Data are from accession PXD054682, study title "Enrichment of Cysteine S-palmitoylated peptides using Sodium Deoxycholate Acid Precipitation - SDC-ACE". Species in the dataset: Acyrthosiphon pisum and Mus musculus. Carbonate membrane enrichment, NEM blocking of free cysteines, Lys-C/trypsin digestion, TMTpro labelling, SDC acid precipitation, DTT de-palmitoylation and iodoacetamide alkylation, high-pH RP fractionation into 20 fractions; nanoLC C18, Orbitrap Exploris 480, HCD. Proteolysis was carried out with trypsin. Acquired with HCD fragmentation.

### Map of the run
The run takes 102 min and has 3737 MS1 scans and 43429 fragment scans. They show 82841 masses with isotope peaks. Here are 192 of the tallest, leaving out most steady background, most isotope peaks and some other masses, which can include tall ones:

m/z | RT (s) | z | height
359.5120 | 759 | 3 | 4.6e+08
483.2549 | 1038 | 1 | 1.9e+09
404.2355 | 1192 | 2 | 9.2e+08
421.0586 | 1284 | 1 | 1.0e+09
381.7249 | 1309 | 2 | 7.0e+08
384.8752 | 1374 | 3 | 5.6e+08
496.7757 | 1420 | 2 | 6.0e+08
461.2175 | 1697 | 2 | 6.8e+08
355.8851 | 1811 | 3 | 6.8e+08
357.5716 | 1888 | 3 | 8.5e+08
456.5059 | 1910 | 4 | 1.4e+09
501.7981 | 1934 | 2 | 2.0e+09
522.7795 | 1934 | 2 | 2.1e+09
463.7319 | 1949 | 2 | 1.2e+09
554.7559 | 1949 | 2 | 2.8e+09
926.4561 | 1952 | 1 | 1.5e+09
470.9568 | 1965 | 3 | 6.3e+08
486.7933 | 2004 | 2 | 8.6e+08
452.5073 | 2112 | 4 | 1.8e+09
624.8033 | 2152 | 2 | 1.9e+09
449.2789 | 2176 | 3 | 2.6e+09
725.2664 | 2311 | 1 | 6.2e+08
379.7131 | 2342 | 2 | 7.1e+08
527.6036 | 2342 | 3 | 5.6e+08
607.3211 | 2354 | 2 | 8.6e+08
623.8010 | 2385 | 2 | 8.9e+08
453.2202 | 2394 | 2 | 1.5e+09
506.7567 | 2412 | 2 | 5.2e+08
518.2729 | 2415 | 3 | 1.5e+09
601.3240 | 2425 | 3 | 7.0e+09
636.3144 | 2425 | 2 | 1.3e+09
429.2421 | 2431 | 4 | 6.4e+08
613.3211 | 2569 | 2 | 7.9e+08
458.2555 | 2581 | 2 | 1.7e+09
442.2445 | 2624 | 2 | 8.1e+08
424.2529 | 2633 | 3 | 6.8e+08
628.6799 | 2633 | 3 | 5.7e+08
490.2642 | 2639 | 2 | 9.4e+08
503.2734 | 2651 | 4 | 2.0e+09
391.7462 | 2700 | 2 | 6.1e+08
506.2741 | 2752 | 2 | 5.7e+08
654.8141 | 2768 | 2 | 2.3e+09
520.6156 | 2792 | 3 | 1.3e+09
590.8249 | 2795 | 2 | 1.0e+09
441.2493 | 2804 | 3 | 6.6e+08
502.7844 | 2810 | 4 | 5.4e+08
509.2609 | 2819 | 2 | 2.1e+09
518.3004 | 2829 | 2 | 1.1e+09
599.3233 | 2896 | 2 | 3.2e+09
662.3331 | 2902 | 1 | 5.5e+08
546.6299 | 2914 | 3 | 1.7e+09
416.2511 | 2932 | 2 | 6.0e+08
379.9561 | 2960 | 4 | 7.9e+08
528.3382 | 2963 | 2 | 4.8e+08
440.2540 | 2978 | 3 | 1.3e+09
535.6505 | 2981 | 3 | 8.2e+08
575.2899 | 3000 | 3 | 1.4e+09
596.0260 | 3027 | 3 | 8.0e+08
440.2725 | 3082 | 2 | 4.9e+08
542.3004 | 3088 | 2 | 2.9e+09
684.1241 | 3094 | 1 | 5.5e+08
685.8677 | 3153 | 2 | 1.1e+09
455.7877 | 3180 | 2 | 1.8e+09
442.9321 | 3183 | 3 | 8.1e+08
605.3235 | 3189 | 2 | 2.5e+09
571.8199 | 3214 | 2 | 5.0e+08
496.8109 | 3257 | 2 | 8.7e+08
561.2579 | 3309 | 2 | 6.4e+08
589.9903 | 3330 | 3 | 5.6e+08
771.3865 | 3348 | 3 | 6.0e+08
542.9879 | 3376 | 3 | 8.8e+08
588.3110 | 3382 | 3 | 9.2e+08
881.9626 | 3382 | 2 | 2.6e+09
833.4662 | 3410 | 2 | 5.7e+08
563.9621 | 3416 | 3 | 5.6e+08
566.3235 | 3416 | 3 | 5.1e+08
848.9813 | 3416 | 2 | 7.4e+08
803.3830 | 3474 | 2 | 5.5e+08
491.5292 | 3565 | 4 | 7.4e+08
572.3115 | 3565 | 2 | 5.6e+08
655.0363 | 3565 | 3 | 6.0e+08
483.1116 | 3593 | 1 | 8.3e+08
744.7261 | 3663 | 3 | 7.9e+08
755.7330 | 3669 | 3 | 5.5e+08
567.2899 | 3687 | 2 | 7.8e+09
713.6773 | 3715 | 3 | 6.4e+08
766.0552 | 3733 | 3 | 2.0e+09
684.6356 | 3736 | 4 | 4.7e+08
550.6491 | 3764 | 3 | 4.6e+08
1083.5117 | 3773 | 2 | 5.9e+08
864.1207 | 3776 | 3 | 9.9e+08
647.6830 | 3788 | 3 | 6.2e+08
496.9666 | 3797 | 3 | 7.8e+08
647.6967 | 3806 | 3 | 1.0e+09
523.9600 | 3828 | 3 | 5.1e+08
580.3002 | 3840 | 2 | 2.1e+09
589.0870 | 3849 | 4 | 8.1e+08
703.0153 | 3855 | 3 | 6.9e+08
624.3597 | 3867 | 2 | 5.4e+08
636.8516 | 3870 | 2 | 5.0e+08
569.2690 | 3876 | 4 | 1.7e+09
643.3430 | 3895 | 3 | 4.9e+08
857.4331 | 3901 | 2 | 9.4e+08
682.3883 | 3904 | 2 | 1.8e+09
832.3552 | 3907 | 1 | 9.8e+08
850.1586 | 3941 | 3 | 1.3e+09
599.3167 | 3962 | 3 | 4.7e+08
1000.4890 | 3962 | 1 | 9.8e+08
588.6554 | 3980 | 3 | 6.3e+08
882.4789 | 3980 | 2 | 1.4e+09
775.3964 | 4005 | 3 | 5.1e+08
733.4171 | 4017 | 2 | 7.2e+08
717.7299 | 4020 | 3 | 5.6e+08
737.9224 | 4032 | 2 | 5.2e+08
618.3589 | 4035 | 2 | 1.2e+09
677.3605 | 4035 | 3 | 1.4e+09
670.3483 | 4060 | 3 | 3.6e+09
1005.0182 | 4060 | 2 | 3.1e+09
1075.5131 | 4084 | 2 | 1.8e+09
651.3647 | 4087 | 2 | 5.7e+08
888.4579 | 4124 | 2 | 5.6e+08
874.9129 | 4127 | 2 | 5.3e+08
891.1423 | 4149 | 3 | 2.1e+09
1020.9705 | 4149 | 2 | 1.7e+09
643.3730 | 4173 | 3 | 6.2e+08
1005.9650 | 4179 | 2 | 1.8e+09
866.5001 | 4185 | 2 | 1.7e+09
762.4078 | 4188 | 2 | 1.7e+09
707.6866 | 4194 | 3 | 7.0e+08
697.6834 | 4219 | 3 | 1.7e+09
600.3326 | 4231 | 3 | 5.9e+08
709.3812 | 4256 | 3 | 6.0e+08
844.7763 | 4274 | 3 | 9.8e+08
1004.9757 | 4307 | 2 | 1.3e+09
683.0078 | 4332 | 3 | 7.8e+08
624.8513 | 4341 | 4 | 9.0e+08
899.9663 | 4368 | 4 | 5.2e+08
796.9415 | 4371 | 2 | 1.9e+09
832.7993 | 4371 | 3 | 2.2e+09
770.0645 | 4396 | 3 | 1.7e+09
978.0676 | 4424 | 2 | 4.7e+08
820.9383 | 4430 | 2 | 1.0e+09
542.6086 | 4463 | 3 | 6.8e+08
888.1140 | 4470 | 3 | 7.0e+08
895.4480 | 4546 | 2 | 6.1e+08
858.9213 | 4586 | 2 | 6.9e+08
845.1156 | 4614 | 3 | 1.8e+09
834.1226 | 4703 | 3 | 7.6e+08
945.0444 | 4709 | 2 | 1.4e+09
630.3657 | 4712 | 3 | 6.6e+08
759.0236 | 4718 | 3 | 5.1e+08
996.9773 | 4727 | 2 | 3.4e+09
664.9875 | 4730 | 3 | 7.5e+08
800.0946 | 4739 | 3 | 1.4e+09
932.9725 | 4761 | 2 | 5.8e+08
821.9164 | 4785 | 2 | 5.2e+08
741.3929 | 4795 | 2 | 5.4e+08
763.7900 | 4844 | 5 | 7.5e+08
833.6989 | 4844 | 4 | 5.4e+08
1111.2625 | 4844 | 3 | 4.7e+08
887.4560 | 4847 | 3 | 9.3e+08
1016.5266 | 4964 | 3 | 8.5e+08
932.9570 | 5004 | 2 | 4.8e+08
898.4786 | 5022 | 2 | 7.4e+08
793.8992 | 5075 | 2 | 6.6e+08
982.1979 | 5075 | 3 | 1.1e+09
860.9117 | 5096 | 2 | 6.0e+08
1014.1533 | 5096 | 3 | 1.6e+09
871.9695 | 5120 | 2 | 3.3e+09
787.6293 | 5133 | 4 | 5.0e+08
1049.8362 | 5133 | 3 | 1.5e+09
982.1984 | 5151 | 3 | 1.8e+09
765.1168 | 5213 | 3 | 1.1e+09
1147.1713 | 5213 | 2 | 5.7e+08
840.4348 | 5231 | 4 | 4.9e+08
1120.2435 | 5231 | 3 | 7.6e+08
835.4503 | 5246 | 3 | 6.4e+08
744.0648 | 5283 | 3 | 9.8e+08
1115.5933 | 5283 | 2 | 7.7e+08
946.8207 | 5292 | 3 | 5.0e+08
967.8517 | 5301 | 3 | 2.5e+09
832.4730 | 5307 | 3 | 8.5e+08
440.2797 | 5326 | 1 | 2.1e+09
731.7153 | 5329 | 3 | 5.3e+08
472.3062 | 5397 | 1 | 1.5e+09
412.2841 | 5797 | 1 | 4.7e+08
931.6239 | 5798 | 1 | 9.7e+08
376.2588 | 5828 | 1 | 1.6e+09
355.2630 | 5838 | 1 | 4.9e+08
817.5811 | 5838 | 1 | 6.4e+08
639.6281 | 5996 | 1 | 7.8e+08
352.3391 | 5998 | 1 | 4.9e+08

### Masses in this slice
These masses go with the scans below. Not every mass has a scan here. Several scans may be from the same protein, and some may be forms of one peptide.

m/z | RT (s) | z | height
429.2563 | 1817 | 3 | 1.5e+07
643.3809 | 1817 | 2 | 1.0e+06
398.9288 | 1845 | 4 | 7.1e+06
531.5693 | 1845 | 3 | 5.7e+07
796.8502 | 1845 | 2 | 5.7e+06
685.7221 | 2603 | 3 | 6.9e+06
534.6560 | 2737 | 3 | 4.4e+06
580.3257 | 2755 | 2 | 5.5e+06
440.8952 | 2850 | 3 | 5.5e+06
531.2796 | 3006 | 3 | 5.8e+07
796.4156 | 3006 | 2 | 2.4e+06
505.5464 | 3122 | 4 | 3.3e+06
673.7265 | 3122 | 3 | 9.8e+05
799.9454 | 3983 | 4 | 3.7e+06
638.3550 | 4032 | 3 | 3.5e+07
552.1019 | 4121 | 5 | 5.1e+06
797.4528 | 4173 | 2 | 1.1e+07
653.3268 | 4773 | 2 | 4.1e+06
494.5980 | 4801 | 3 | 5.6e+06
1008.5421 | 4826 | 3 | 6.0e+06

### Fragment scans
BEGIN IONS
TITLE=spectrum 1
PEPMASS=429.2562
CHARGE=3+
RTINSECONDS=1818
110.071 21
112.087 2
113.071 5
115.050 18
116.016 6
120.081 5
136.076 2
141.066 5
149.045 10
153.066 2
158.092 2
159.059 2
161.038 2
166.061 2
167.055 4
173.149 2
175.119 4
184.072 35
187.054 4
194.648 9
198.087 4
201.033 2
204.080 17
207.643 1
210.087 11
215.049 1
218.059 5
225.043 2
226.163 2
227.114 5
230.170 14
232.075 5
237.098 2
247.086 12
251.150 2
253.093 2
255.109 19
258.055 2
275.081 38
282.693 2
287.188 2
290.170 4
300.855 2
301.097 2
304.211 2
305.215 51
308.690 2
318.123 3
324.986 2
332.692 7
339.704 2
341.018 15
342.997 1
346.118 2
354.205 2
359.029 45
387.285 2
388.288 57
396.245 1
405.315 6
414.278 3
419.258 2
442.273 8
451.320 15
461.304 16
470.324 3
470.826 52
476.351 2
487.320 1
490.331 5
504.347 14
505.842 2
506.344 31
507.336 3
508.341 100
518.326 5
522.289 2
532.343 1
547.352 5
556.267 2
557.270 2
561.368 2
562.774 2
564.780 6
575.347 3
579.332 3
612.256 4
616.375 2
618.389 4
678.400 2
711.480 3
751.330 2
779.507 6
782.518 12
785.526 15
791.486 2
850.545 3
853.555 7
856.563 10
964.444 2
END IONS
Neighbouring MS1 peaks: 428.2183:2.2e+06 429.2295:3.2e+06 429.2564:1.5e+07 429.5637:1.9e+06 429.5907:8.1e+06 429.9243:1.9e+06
Top candidate: GGC[+57.0215]AK[+304.2071]GK[+304.2071]
Reliability: fairly high
Fragment assignments: 115.050 [b2] | 226.163 [y1(2+)] | 247.086 [a3] | 275.081 [b3] | 305.215 [intact tag] | 318.123 [a4] | 346.118 [b4] | 451.320 [y1] | 470.826 [y3(2+)] | 490.331 [y2-18] | 506.344 [y4(2+)] | 508.341 [y2] | 561.368 [int(AK[+304.2071]G)]

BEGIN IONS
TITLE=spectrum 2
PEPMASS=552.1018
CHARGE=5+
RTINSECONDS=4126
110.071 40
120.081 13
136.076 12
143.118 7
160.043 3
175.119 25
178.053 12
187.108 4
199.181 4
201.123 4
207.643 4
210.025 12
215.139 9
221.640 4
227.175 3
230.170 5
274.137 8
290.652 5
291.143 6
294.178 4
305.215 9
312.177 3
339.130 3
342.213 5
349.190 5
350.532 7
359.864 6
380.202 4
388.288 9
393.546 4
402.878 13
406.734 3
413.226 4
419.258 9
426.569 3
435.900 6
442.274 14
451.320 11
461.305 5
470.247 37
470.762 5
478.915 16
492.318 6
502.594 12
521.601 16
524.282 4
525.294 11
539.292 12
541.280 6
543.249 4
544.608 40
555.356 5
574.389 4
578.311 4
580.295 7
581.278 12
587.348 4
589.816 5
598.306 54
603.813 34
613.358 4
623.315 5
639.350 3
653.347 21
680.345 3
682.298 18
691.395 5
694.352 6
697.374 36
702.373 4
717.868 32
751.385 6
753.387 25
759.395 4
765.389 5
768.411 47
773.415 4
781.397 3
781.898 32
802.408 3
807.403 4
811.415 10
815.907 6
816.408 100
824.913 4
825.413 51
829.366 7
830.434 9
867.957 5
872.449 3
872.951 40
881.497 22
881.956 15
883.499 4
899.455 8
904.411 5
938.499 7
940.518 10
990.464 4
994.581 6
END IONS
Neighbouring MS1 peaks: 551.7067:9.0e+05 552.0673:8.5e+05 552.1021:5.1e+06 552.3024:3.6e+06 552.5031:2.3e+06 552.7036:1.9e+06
Top candidate: [+304.2071]-HLQEAGHEVEAGSLLLAVQGTHR
Reliability: high
Fragment assignments: 110.071 [Imm-H] | 175.119 [y1] | 199.181 [int(LL-28)] | 201.123 [int(SL)] | 221.640 [b1(2+)] | 227.175 [int(LL)] | 290.652 [y5-18(2+)] | 291.143 [y5-17(2+)] | 305.215 [intact tag] | 312.177 [y2] | 342.213 [b3(2+)] | 349.190 [y6(2+)] | 359.864 [b7(3+)] | 402.878 [b8(3+)] | 406.734 [b4(2+)] | 413.226 [y3] | 435.900 [b9(3+)] | 442.274 [b1] | 470.247 [y4] | 470.762 [b6(2+)] | 478.915 [b10(3+)] | 502.594 [b11(3+)] | 521.601 [b12(3+)] | 539.292 [b7(2+)] | 555.356 [b2] | 580.295 [y5-18] | 581.278 [y5-17] | 598.306 [y5] | 603.813 [b8(2+)] | 653.347 [b9(2+)] | 680.345 [y6-17] | 697.374 [y6] | 717.868 [b10(2+)] | 751.385 [y7-17] | 753.387 [b11(2+)] | 768.411 [y7] | 781.898 [b12(2+)] | 816.408 [b13-18(2+)] | 825.413 [b13(2+)] | 872.951 [b14-18(2+)] | 881.497 [y8] | 881.956 [b14(2+)] | 883.499 [b5] | 938.499 [b15(2+)] | 940.518 [b6] | 994.581 [y9]

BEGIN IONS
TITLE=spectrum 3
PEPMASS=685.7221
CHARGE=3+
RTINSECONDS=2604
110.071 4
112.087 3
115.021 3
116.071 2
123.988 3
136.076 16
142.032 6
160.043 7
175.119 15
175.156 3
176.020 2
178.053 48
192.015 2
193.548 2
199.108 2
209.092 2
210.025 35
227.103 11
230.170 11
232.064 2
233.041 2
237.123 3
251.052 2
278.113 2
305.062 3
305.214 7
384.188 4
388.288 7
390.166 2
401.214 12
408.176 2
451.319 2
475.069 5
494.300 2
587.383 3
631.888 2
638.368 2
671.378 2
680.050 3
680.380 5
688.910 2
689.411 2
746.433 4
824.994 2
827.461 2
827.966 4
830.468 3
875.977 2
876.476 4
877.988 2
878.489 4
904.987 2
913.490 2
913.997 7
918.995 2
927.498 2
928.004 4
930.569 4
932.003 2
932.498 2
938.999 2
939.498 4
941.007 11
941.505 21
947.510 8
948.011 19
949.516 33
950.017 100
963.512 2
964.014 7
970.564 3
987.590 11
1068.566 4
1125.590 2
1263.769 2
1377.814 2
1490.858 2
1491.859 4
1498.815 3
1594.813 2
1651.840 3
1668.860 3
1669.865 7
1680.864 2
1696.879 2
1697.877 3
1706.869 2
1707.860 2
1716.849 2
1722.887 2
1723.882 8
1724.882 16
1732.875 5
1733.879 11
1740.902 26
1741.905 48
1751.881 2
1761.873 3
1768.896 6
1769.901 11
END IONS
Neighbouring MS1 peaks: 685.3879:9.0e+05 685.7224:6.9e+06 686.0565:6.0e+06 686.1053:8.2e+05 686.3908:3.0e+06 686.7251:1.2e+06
Top candidate: [+42.0106]-TTYNNK[+304.2071]GPK[+304.2071]PER
Reliability: fairly high
Fragment assignments: 112.087 [Imm-R-17] | 116.071 [a1] | 136.076 [Imm-Y] | 175.119 [y1] | 227.103 [b2-18] | 305.214 [intact tag] | 384.188 [y3-17] | 390.166 [b3-18] | 401.214 [y3] | 408.176 [b3] | 494.300 [y6(2+)] | 680.050 [p-17(3+)] | 680.380 [p-17(3+) 13C] | 930.569 [y5] | 970.564 [y6-17] | 987.590 [y6] | 1068.566 [b6] | 1125.590 [b7]

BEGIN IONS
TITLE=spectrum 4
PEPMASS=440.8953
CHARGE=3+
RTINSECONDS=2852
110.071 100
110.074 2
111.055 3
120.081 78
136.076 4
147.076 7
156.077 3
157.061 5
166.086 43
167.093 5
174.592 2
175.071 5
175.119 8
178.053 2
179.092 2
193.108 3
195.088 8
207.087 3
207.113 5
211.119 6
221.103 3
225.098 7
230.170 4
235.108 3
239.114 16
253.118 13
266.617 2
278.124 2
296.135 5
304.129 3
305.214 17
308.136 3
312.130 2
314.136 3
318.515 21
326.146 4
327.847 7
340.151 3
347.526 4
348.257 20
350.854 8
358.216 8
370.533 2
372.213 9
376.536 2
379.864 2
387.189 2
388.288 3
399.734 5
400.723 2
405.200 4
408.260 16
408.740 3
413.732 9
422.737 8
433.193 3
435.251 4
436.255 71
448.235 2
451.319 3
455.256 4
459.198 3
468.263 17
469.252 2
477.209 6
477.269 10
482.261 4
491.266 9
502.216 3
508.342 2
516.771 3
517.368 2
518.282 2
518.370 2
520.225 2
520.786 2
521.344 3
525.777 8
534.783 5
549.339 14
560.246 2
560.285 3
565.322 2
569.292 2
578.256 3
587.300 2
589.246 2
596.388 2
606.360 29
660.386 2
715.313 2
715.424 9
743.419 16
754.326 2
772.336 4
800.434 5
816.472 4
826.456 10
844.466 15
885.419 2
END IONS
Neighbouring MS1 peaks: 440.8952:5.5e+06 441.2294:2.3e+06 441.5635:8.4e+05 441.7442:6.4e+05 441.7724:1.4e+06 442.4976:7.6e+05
Top candidate: [+304.2071]-MIGHTHSSF
Reliability: high
Fragment assignments: 110.071 [Imm-H] | 120.081 [Imm-F] | 147.076 [int(SS-28)] | 157.061 [int(SS-18)] | 166.086 [y1] | 167.093 [int(GH-28)] | 175.071 [int(SS)] | 195.088 [int(GH)] | 207.087 [int(HS-18)] | 211.119 [int(HT-28)] | 221.103 [int(HT-18)] | 225.098 [int(HS)] | 235.108 [y2-18] | 239.114 [int(HT)] | 253.118 [y2] | 278.124 [int(GHT-18)] | 296.135 [int(GHT)] | 305.214 [intact tag] | 308.136 [int(THS-18)] | 312.130 [int(HSS)] | 326.146 [int(THS)] | 340.151 [y3] | 372.213 [b4(2+)] | 408.260 [a1] | 413.732 [b5-18(2+)] | 422.737 [b5(2+)] | 433.193 [int(GHTH)] | 436.255 [b1] | 459.198 [y4-18] | 477.209 [y4] | 482.261 [b6-18(2+)] | 491.266 [b6(2+)] | 521.344 [a2] | 525.777 [b7-18(2+)] | 534.783 [b7(2+)] | 549.339 [b2] | 560.246 [y5-18] | 569.292 [b8-18(2+)] | 578.256 [y5] | 606.360 [b3] | 715.313 [y6] | 715.424 [a4] | 743.419 [b4] | 754.326 [y7-18] | 772.336 [y7] | 816.472 [a5] | 826.456 [b5-18] | 844.466 [b5] | 885.419 [y8]

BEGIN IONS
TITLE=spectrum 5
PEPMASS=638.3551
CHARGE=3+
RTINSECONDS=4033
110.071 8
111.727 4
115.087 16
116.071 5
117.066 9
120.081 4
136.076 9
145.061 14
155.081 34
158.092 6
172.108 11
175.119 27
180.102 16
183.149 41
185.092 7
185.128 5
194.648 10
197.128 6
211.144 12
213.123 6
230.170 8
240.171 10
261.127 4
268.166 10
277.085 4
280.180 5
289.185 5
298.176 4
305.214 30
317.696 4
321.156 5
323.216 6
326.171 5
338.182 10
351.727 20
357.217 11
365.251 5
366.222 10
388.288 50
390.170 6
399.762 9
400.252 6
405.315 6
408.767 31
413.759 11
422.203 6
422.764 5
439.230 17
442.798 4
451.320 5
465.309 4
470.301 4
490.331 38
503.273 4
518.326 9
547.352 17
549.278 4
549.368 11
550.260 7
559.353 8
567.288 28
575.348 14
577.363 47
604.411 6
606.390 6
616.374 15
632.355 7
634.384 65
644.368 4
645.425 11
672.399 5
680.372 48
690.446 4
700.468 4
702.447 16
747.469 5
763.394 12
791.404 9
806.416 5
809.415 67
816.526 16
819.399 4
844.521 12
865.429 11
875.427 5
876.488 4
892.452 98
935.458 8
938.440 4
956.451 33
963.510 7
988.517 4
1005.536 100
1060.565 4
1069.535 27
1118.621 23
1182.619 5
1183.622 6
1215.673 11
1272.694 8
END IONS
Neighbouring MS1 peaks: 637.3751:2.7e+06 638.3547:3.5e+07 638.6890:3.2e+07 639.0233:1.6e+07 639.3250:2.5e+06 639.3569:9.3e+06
Top candidate: SGK[+304.2071]GPILM[+15.9949]ELQTYR
Reliability: high
Fragment assignments: 117.066 [a2] | 136.076 [Imm-Y] | 145.061 [b2] | 158.092 [y1-17] | 175.119 [y1] | 268.166 [int(GPI)] | 280.180 [b3-18(2+)] | 289.185 [b3(2+)] | 305.214 [intact tag] | 317.696 [b4(2+)] | 321.156 [y2-17] | 338.182 [y2] | 357.217 [b5-18(2+)] | 366.222 [b5(2+)] | 390.170 [int(LM[+15.9949]E)] | 413.759 [b6-18(2+)] | 422.203 [y3-17] | 422.764 [b6(2+)] | 439.230 [y3] | 470.301 [b7-18(2+)] | 547.352 [int(GK[+304.2071]G)] | 549.278 [y4-18] | 549.368 [a3] | 550.260 [y4-17] | 559.353 [b3-18] | 567.288 [y4] | 577.363 [b3] | 606.390 [a4] | 616.374 [b4-18] | 632.355 [p-18(3+)] | 634.384 [b4] | 680.372 [y5] | 700.468 [int(K[+304.2071]GPI)] | 791.404 [y6-18] | 809.415 [y6] | 816.526 [a6] | 844.521 [b6] | 876.488 [y12-17(2+)] | 892.452 [y7-64] | 938.440 [y7-18] | 956.451 [y7] | 1005.536 [y8-64] | 1069.535 [y8] | 1118.621 [y9-64] | 1182.619 [y9] | 1183.622 [y9 13C] | 1215.673 [b9-18] | 1272.694 [y11-64]

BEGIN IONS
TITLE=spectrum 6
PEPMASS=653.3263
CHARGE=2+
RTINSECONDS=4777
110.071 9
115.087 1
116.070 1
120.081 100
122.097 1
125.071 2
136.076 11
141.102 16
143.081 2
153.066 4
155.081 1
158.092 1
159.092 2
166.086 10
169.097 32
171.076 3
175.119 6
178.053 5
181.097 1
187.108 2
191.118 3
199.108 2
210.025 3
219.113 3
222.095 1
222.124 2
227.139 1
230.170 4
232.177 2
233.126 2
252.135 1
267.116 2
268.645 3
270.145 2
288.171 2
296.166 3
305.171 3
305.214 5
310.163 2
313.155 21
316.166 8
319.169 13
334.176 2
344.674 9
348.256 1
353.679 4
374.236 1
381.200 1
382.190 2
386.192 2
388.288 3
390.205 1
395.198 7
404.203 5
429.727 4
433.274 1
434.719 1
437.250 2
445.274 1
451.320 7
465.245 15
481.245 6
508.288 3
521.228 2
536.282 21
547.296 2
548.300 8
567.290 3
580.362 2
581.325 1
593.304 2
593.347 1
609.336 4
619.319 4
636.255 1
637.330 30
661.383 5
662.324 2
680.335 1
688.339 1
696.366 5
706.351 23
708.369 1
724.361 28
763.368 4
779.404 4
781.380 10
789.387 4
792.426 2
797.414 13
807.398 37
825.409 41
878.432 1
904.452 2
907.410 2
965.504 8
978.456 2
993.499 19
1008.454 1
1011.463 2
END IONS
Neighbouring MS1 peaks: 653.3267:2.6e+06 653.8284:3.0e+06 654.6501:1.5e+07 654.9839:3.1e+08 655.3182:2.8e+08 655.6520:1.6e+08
Top candidate: [+304.2071]-C[+57.0215]ATSTPAFF
Reliability: high
Fragment assignments: 120.081 [Imm-F] | 141.102 [int(PA-28)] | 166.086 [y1] | 169.097 [int(PA)] | 181.097 [int(TP-18)] | 191.118 [int(AF-28)] | 199.108 [int(TP)] | 219.113 [int(AF)] | 252.135 [int(TPA-18)] | 270.145 [int(TPA)] | 305.214 [intact tag] | 313.155 [y2] | 316.166 [int(PAF)] | 437.250 [a1] | 465.245 [b1] | 481.245 [y4] | 508.288 [a2] | 536.282 [b2] | 609.336 [a3] | 619.319 [b3-18] | 637.330 [b3] | 696.366 [a4] | 706.351 [b4-18] | 724.361 [b4] | 797.414 [a5] | 807.398 [b5-18] | 825.409 [b5] | 904.452 [b6-18] | 965.504 [a7] | 993.499 [b7]

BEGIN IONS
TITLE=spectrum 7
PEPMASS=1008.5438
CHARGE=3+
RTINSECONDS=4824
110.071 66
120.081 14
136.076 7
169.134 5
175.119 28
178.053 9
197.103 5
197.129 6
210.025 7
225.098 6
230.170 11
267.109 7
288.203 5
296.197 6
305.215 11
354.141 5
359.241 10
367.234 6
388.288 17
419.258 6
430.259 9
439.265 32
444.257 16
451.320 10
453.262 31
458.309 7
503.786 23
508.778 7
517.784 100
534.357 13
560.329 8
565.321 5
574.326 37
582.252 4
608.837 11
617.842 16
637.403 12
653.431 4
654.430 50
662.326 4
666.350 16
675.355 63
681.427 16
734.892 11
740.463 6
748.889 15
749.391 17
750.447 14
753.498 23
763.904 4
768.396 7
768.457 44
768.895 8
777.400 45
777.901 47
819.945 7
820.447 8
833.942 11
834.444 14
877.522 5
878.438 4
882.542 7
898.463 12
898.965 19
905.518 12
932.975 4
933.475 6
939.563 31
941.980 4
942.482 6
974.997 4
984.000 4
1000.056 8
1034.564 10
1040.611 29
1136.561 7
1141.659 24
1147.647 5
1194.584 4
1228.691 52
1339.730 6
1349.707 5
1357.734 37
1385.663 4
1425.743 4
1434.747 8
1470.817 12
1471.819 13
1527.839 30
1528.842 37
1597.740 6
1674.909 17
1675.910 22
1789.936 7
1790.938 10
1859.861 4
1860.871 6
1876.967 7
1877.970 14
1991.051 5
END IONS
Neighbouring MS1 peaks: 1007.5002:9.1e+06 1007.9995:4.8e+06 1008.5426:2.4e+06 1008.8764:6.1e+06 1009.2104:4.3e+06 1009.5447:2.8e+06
Top candidate: [+304.2071]-KTFSHELSDFGLESTTGEVPVVAIR
Reliability: medium
Lower-ranked matches: K[+304.2071]TFSHELSDFGLESTTGEVPVVAIR (very low)
Fragment assignments (first sequence): 110.071 [Imm-H] | 120.081 [Imm-F] | 169.134 [int(VP-28)] | 175.119 [y1] | 197.103 [int(SH-28)] | 197.129 [int(VP)] | 225.098 [int(SH)] | 267.109 [int(HE)] | 288.203 [y2] | 296.197 [int(VPV)] | 305.215 [intact tag] | 354.141 [int(SHE)] | 359.241 [y3] | 367.234 [int(PVVA)] | 444.257 [b5-18(2+)] | 453.262 [b5(2+)] | 458.309 [y4] | 508.778 [b6-18(2+)] | 517.784 [b6(2+)] | 534.357 [b2] | 565.321 [b7-18(2+)] | 574.326 [b7(2+)] | 608.837 [b8-18(2+)] | 617.842 [b8(2+)] | 637.403 [y6-17] | 653.431 [a3] | 654.430 [y6] | 666.350 [b9-18(2+)] | 675.355 [b9(2+)] | 681.427 [b3] | 740.463 [a4] | 748.889 [b10(2+)] | 749.391 [b10(2+) 13C] | 750.447 [b4-18] | 753.498 [y7] | 768.396 [b11-18(2+)] | 768.457 [b4] | 768.895 [b11-18(2+) 13C] | 777.400 [b11(2+)] | 777.901 [b11(2+) 13C] | 833.942 [b12(2+)] | 834.444 [b12(2+) 13C] | 877.522 [a5] | 882.542 [y8] | 898.463 [b13(2+)] | 898.965 [b13(2+) 13C] | 905.518 [b5] | 932.975 [b14-18(2+)] | 933.475 [b14-17(2+)] | 939.563 [y9] | 941.980 [b14(2+)] | 942.482 [b14(2+) 13C] | 984.000 [b15-17(2+)] | 1034.564 [b6] | 1040.611 [y10] | 1141.659 [y11] | 1147.647 [b7] | 1228.691 [y12] | 1339.730 [y13-18] | 1349.707 [b9] | 1357.734 [y13] | 1470.817 [y14] | 1471.819 [y14 13C] | 1527.839 [y15] | 1528.842 [y15 13C] | 1674.909 [y16] | 1675.910 [y16 13C] | 1789.936 [y17] | 1790.938 [y17 13C] | 1876.967 [y18] | 1877.970 [y18 13C]

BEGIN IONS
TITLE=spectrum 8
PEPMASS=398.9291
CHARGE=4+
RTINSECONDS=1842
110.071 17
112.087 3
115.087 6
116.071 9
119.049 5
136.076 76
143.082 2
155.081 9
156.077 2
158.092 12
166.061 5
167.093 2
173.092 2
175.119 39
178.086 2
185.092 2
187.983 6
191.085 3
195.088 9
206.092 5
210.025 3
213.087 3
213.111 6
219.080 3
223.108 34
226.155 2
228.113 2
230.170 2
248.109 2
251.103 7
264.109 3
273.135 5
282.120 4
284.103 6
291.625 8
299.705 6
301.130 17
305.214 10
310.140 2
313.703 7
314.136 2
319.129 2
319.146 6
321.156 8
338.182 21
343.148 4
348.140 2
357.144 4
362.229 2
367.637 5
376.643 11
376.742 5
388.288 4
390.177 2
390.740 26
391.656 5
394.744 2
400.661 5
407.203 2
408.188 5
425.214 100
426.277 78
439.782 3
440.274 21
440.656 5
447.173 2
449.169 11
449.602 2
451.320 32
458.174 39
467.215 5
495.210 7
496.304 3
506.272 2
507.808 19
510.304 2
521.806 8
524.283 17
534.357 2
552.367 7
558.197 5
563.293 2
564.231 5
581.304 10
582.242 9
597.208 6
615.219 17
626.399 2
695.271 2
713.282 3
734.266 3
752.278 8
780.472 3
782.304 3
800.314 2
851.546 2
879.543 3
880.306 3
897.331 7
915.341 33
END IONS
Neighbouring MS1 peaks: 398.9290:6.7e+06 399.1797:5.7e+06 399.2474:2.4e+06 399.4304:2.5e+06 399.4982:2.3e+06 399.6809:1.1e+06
Top candidate: YHGHSMSDPGVSYR
Reliability: high
Fragment assignments: 110.071 [Imm-H] | 112.087 [Imm-R-17] | 136.076 [Imm-Y] | 155.081 [int(PG)] | 158.092 [y1-17] | 167.093 [int(HG-28)] | 175.119 [y1] | 185.092 [int(DP-28)] | 191.085 [int(SM-28)] | 195.088 [int(HG)] | 213.087 [int(DP)] | 213.111 [y3(2+)] | 219.080 [int(SM)] | 223.108 [int(SY-28)] | 248.109 [b4(2+)] | 251.103 [int(SY)] | 264.109 [int(GHS-18)] | 273.135 [a2] | 282.120 [int(GHS)] | 291.625 [b5(2+)] | 301.130 [b2] | 321.156 [y2-17] | 338.182 [y2] | 348.140 [b6-18(2+)] | 357.144 [b6(2+)] | 391.656 [b7-18(2+)] | 400.661 [b7(2+)] | 407.203 [y3-18] | 408.188 [y3-17] | 425.214 [y3] | 449.169 [b8-18(2+)] | 458.174 [b8(2+)] | 467.215 [a4] | 495.210 [b4] | 506.272 [y4-18] | 524.283 [y4] | 563.293 [y5-18] | 564.231 [b5-18] | 581.304 [y5] | 582.242 [b5] | 695.271 [b6-18] | 713.282 [b6] | 782.304 [b7-18] | 800.314 [b7] | 897.331 [b8-18] | 915.341 [b8]

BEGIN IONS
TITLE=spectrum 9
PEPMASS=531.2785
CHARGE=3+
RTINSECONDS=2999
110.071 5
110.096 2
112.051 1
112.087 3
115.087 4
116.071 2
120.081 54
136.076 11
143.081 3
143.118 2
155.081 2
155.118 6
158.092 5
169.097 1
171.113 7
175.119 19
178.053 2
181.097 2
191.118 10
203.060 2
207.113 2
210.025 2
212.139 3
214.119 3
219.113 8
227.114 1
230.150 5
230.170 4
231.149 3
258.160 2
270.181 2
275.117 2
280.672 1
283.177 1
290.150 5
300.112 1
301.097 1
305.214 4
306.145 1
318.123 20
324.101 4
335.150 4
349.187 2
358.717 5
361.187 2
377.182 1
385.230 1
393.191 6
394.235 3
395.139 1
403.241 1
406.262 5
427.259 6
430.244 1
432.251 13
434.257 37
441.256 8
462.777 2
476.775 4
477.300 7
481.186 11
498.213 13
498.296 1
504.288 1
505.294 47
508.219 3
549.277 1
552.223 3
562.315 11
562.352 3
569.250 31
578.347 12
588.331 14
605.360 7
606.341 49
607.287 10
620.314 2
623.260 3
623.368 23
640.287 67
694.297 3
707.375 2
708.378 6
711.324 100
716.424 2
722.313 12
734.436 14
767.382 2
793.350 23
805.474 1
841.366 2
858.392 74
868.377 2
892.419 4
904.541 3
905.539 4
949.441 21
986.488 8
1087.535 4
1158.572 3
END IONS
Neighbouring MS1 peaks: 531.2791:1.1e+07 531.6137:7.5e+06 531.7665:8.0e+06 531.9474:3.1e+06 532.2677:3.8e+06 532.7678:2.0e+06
Top candidate: EATK[+304.2071]FAAAYC[+57.0215]R
Reliability: high
Fragment assignments: 112.087 [Imm-R-17] | 115.087 [int(AA-28)] | 120.081 [Imm-F] | 136.076 [Imm-Y] | 143.081 [int(AA)] | 158.092 [y1-17] | 175.119 [y1] | 191.118 [int(FA-28)] | 214.119 [int(AAA)] | 219.113 [int(FA)] | 290.150 [int(FAA)] | 305.214 [intact tag] | 306.145 [int(AAY)] | 318.123 [y2-17] | 324.101 [int(YC[+57.0215])] | 335.150 [y2] | 358.717 [b4-18(2+)] | 361.187 [int(FAAA)] | 377.182 [int(AAAY)] | 395.139 [int(AYC[+57.0215])] | 432.251 [b5-18(2+)] | 441.256 [b5(2+)] | 476.775 [b6(2+)] | 481.186 [y3-17] | 498.213 [y3] | 552.223 [y4-17] | 569.250 [y4] | 623.260 [y5-17] | 640.287 [y5] | 694.297 [y6-17] | 711.324 [y6] | 716.424 [b4-18] | 734.436 [b4] | 841.366 [y7-17] | 858.392 [y7]

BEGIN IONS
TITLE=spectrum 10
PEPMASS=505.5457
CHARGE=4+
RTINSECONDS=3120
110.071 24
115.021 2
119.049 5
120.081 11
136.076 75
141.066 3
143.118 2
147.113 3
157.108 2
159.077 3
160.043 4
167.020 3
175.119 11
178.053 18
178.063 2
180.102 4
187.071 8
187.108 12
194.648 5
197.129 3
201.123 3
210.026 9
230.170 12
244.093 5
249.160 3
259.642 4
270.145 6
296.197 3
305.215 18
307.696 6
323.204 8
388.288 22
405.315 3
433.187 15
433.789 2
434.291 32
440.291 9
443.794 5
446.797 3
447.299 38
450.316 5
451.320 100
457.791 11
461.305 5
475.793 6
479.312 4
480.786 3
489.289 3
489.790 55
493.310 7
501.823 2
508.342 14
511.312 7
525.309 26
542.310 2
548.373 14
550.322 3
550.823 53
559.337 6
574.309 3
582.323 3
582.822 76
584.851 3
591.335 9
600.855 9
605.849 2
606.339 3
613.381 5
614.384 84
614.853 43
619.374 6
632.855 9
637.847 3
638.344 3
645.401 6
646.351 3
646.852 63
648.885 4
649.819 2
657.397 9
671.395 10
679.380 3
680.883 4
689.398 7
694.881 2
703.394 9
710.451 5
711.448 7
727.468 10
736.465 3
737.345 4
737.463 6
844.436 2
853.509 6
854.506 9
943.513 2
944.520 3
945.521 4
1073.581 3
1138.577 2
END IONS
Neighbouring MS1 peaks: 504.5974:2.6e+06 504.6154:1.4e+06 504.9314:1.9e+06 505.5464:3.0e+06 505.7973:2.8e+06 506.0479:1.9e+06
Top candidate: RM[+15.9949]ELK[+304.2071]ADQLYK[+304.2071]
Reliability: high
Fragment assignments: 136.076 [Imm-Y] | 159.077 [int(AD-28)] | 187.071 [int(AD)] | 244.093 [int(DQ)] | 305.215 [intact tag] | 307.696 [y2(2+)] | 433.187 [b3] | 434.291 [y1-17] | 451.320 [y1] | 480.786 [b5-18(2+)] | 489.790 [b5(2+)] | 525.309 [b6(2+)] | 574.309 [b7-17(2+)] | 582.822 [b7(2+)] | 614.384 [y2] | 619.374 [int(K[+304.2071]AD)] | 637.847 [b8-18(2+)] | 638.344 [b8-17(2+)] | 646.852 [b8(2+)] | 694.881 [b9-17(2+)] | 703.394 [b9(2+)] | 727.468 [y3]

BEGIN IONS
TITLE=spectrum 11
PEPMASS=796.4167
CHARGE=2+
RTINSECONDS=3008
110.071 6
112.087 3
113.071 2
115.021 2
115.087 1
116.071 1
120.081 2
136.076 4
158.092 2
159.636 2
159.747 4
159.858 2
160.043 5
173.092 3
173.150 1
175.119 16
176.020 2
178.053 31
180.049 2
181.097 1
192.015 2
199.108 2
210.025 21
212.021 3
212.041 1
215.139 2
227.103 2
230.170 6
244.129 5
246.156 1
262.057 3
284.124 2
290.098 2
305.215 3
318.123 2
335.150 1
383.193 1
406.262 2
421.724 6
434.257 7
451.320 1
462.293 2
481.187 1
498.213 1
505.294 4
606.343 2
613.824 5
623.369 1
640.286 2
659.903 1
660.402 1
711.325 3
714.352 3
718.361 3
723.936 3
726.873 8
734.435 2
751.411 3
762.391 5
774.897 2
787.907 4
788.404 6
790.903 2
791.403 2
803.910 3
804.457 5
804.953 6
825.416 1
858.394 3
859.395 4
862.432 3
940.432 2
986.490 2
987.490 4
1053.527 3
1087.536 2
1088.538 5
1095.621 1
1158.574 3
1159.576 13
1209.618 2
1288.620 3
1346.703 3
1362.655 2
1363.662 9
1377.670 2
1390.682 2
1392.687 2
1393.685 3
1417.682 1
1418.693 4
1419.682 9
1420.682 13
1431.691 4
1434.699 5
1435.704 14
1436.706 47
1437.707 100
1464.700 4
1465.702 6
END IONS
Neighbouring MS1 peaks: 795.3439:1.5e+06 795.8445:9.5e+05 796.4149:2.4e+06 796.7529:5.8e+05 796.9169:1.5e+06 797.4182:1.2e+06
Same neutral mass as scan 9, in a different charge state and at about the same time. Shared peaks include scan 9's b4, y1, y2, y3, y5, y6 and y7.
Top candidate: EATK[+304.2071]FAAAYC[+57.0215]R
Reliability: fairly high
Fragment assignments: 112.087 [Imm-R-17] | 120.081 [Imm-F] | 136.076 [Imm-Y] | 158.092 [y1-17] | 173.092 [a2] | 175.119 [y1] | 284.124 [b3-18] | 305.215 [intact tag] | 318.123 [y2-17] | 335.150 [y2] | 481.187 [y3-17] | 498.213 [y3] | 640.286 [y5] | 711.325 [y6] | 734.435 [b4] | 787.907 [p-17(2+)] | 788.404 [p-17(2+) 13C] | 858.394 [y7] | 859.395 [y7 13C]

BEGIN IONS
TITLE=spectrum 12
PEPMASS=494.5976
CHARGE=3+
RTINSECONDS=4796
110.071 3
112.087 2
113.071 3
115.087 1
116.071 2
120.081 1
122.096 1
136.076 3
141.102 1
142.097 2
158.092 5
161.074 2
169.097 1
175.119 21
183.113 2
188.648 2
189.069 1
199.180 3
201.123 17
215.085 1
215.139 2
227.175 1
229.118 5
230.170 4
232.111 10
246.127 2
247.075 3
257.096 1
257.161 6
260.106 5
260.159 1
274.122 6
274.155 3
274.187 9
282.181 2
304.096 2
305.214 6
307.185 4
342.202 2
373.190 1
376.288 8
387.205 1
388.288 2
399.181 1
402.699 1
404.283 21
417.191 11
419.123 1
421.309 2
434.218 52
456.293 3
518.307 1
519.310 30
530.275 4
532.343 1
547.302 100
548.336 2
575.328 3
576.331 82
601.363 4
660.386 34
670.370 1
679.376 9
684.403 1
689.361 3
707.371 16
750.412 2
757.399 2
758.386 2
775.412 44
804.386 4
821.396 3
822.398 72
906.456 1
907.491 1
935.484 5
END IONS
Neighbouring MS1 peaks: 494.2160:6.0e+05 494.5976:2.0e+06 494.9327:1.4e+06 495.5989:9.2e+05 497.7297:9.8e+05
Top candidate: [+304.2071]-VDGMDILC[+57.0215]VR
Reliability: high
Fragment assignments: 112.087 [Imm-R-17] | 158.092 [y1-17] | 161.074 [int(GM-28)] | 175.119 [y1] | 189.069 [int(GM)] | 199.180 [int(IL-28)] | 201.123 [int(DI-28)] | 227.175 [int(IL)] | 229.118 [int(DI)] | 232.111 [int(C[+57.0215]V-28)] | 246.127 [int(LC[+57.0215]-28)] | 247.075 [int(MD)] | 257.161 [y2-17] | 260.106 [int(C[+57.0215]V)] | 274.122 [int(LC[+57.0215])] | 274.155 [y4(2+)] | 274.187 [y2] | 304.096 [int(DGM)] | 305.214 [intact tag] | 342.202 [int(DIL)] | 373.190 [int(LC[+57.0215]V)] | 376.288 [a1] | 387.205 [int(ILC[+57.0215])] | 404.283 [b1] | 417.191 [y3-17] | 419.123 [int(DGMD)] | 434.218 [y3] | 519.310 [b2] | 530.275 [y4-17] | 547.302 [y4] | 548.336 [a3] | 576.331 [b3] | 660.386 [y5] | 679.376 [a4] | 689.361 [b4-18] | 707.371 [b4] | 757.399 [y6-18] | 758.386 [y6-17] | 775.412 [y6] | 804.386 [b5-18] | 822.398 [b5] | 906.456 [y7] | 907.491 [a6] | 935.484 [b6]

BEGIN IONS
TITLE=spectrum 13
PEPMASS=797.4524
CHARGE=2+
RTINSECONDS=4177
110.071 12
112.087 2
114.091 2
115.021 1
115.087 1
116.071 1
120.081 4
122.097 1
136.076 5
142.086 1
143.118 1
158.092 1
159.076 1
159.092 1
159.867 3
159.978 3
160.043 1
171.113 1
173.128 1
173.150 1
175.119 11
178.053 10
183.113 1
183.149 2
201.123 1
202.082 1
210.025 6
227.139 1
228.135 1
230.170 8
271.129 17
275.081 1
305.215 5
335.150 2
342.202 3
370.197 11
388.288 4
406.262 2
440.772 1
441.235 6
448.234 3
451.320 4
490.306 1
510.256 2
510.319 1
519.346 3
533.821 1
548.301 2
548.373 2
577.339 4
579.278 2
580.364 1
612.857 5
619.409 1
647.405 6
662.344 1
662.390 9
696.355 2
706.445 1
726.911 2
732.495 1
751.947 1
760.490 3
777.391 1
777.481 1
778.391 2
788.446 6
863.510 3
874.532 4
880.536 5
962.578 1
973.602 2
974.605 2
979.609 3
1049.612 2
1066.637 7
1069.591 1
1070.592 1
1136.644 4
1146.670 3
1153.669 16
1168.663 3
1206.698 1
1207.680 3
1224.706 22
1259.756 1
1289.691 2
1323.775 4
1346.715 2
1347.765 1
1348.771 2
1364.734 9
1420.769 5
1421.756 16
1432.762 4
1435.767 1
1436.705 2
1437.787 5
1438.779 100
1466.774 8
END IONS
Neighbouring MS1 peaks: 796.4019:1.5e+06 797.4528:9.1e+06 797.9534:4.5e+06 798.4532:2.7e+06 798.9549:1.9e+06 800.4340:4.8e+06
Top candidate: none found

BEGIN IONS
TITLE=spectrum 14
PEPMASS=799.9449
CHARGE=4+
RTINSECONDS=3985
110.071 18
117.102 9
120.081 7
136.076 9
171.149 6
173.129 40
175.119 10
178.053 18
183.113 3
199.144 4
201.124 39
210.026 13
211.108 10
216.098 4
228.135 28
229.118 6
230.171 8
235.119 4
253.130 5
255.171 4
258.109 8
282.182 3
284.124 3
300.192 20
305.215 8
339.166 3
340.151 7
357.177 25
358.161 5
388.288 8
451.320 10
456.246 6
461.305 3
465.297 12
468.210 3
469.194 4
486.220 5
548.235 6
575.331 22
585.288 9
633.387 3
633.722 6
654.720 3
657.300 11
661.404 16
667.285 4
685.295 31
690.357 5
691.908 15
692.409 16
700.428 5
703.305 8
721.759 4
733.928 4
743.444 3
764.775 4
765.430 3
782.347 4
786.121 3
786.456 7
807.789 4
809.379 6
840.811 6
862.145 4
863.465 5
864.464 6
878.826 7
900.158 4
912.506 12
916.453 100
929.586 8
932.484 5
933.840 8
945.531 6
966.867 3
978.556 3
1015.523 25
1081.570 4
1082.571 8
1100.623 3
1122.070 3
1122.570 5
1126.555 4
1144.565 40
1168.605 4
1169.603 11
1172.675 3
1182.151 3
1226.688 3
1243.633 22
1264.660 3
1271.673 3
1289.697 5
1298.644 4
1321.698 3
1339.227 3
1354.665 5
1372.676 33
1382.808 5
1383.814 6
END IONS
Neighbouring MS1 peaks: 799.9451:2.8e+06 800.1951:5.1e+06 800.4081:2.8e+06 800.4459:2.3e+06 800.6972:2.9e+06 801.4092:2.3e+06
Top candidate: SIVVTNYEESIK[+304.2071]M[+15.9949]PINEPAPGRK[+304.2071]
Reliability: fairly high
Fragment assignments: 136.076 [Imm-Y] | 173.129 [a2] | 183.113 [b2-18] | 201.124 [b2] | 282.182 [b3-18] | 300.192 [b3] | 305.215 [intact tag] | 451.320 [y1] | 465.297 [y6(2+)] | 654.720 [y12(3+)] | 691.908 [y10(2+)] | 692.409 [y13(3+)] | 765.430 [y11(2+)] | 929.586 [y6] | 1172.675 [y8] | 1382.808 [y10] | 1383.814 [y10 13C]

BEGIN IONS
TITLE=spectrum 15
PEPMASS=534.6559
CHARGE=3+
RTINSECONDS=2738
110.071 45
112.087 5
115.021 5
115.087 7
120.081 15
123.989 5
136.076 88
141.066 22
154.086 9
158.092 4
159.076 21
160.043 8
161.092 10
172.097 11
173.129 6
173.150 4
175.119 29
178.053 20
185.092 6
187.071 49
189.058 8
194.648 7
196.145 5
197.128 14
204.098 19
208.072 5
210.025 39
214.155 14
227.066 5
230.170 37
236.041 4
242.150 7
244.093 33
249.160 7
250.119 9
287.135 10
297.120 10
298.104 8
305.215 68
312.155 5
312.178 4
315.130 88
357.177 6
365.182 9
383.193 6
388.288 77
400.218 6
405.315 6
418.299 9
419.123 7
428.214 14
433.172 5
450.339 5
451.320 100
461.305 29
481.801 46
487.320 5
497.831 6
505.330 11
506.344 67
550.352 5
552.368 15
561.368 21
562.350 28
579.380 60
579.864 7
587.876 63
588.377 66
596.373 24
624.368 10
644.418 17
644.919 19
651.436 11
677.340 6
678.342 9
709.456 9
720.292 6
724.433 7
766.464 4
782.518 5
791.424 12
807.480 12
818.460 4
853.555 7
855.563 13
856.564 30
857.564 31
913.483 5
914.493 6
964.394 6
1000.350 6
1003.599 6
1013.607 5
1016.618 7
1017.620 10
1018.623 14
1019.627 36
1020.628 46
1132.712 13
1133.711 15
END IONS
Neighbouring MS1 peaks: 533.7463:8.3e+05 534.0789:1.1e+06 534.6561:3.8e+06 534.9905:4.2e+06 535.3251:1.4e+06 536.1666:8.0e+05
Top candidate: ADQLYK[+304.2071]QK[+304.2071]
Reliability: high
Fragment assignments: 136.076 [Imm-Y] | 159.076 [a2] | 187.071 [b2] | 287.135 [a3] | 297.120 [b3-18] | 298.104 [b3-17] | 305.215 [intact tag] | 315.130 [b3] | 357.177 [int(DQL)] | 400.218 [a4] | 428.214 [b4] | 451.320 [y1] | 497.831 [y3-17(2+)] | 506.344 [y3(2+)] | 561.368 [y2-18] | 562.350 [y2-17] | 579.380 [y2] | 587.876 [y4(2+)] | 588.377 [y4(2+) 13C] | 644.418 [y5(2+)] | 644.919 [y5(2+) 13C] | 709.456 [int(LYK[+304.2071])] | 724.433 [int(YK[+304.2071]Q)]

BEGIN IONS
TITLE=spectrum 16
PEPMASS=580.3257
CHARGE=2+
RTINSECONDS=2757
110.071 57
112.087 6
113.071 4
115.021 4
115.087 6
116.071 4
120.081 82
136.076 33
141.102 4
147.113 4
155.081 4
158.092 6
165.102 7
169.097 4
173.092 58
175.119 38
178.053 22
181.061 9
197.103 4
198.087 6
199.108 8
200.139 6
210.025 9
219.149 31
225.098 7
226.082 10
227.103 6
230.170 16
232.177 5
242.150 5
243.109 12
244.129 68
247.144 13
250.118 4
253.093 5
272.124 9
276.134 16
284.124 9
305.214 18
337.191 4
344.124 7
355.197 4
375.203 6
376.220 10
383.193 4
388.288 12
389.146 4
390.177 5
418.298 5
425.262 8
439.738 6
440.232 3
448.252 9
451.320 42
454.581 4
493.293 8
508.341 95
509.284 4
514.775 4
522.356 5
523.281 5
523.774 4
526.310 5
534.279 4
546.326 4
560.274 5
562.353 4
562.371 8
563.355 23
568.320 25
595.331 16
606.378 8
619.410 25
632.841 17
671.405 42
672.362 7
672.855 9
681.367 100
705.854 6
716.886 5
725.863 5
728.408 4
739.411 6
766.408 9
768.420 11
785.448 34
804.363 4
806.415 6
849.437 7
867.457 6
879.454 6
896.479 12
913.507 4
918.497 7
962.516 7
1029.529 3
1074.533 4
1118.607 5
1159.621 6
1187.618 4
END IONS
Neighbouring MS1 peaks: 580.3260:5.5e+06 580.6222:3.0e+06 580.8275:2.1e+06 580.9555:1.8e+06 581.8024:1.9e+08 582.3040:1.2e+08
Top candidate: VFQNYGK[+304.2071]
Reliability: high
Fragment assignments: 120.081 [Imm-F] | 136.076 [Imm-Y] | 219.149 [a2] | 247.144 [b2] | 305.214 [intact tag] | 375.203 [b3] | 390.177 [int(FQN)] | 451.320 [y1] | 508.341 [y2] | 671.405 [y3] | 768.420 [y4-17] | 785.448 [y4] | 896.479 [y5-17] | 913.507 [y5]

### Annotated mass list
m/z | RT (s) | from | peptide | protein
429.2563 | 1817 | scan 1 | GGC[+57.0215]AK[+304.2071]GK[+304.2071] | Pdha1 (or a close relative)
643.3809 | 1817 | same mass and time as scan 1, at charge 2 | GGC[+57.0215]AK[+304.2071]GK[+304.2071] | Pdha1 (or a close relative)
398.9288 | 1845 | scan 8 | YHGHSMSDPGVSYR | Pdha1
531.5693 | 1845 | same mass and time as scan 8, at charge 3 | YHGHSMSDPGVSYR | Pdha1
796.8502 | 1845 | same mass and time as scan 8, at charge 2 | YHGHSMSDPGVSYR | Pdha1
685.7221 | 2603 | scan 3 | [+42.0106]-TTYNNK[+304.2071]GPK[+304.2071]PER | Hpd
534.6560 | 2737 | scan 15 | ADQLYK[+304.2071]QK[+304.2071] | Pdha1 (or a close relative)
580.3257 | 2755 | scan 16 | VFQNYGK[+304.2071] | Anxa1
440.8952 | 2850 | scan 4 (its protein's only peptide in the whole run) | [+304.2071]-MIGHTHSSF | Acsm3 (rests on one peptide)
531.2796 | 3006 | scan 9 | EATK[+304.2071]FAAAYC[+57.0215]R | Pdha1
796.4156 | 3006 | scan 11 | EATK[+304.2071]FAAAYC[+57.0215]R | Pdha1
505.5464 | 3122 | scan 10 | RM[+15.9949]ELK[+304.2071]ADQLYK[+304.2071] | Pdha1 (or a close relative)
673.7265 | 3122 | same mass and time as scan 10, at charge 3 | RM[+15.9949]ELK[+304.2071]ADQLYK[+304.2071] | Pdha1 (or a close relative)
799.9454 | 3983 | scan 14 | SIVVTNYEESIK[+304.2071]M[+15.9949]PINEPAPGRK[+304.2071] | Hpd
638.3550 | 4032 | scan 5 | SGK[+304.2071]GPILM[+15.9949]ELQTYR | Pdha1
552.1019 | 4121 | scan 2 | [+304.2071]-HLQEAGHEVEAGSLLLAVQGTHR | Nbas
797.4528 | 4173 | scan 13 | unknown | -
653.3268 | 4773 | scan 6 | [+304.2071]-C[+57.0215]ATSTPAFF | Anxa1
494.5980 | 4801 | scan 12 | [+304.2071]-VDGMDILC[+57.0215]VR | Pdha1
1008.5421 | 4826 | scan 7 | [+304.2071]-KTFSHELSDFGLESTTGEVPVVAIR (site uncertain) | Pdia3

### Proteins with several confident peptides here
- Scans 1, 5, 8, 9, 10, 11, 12 and 15: 7 peptides of Pyruvate dehydrogenase E1 component subunit alpha, somatic form, mitochondrial (Pdha1, P35486). These scans cover residues 73-85, 143-149 and 254-302 of its 390 residues. 3 of the peptides could also come from a close relative.
- Scans 3 and 14: 2 peptides of 4-hydroxyphenylpyruvate dioxygenase (Hpd, P49429). These scans cover residues 2-13 and 226-248 of its 393 residues.
- Scans 6 and 16: 2 peptides of Annexin A1 (Anxa1, P10107). These scans cover residues 236-242 and 270-278 of its 346 residues.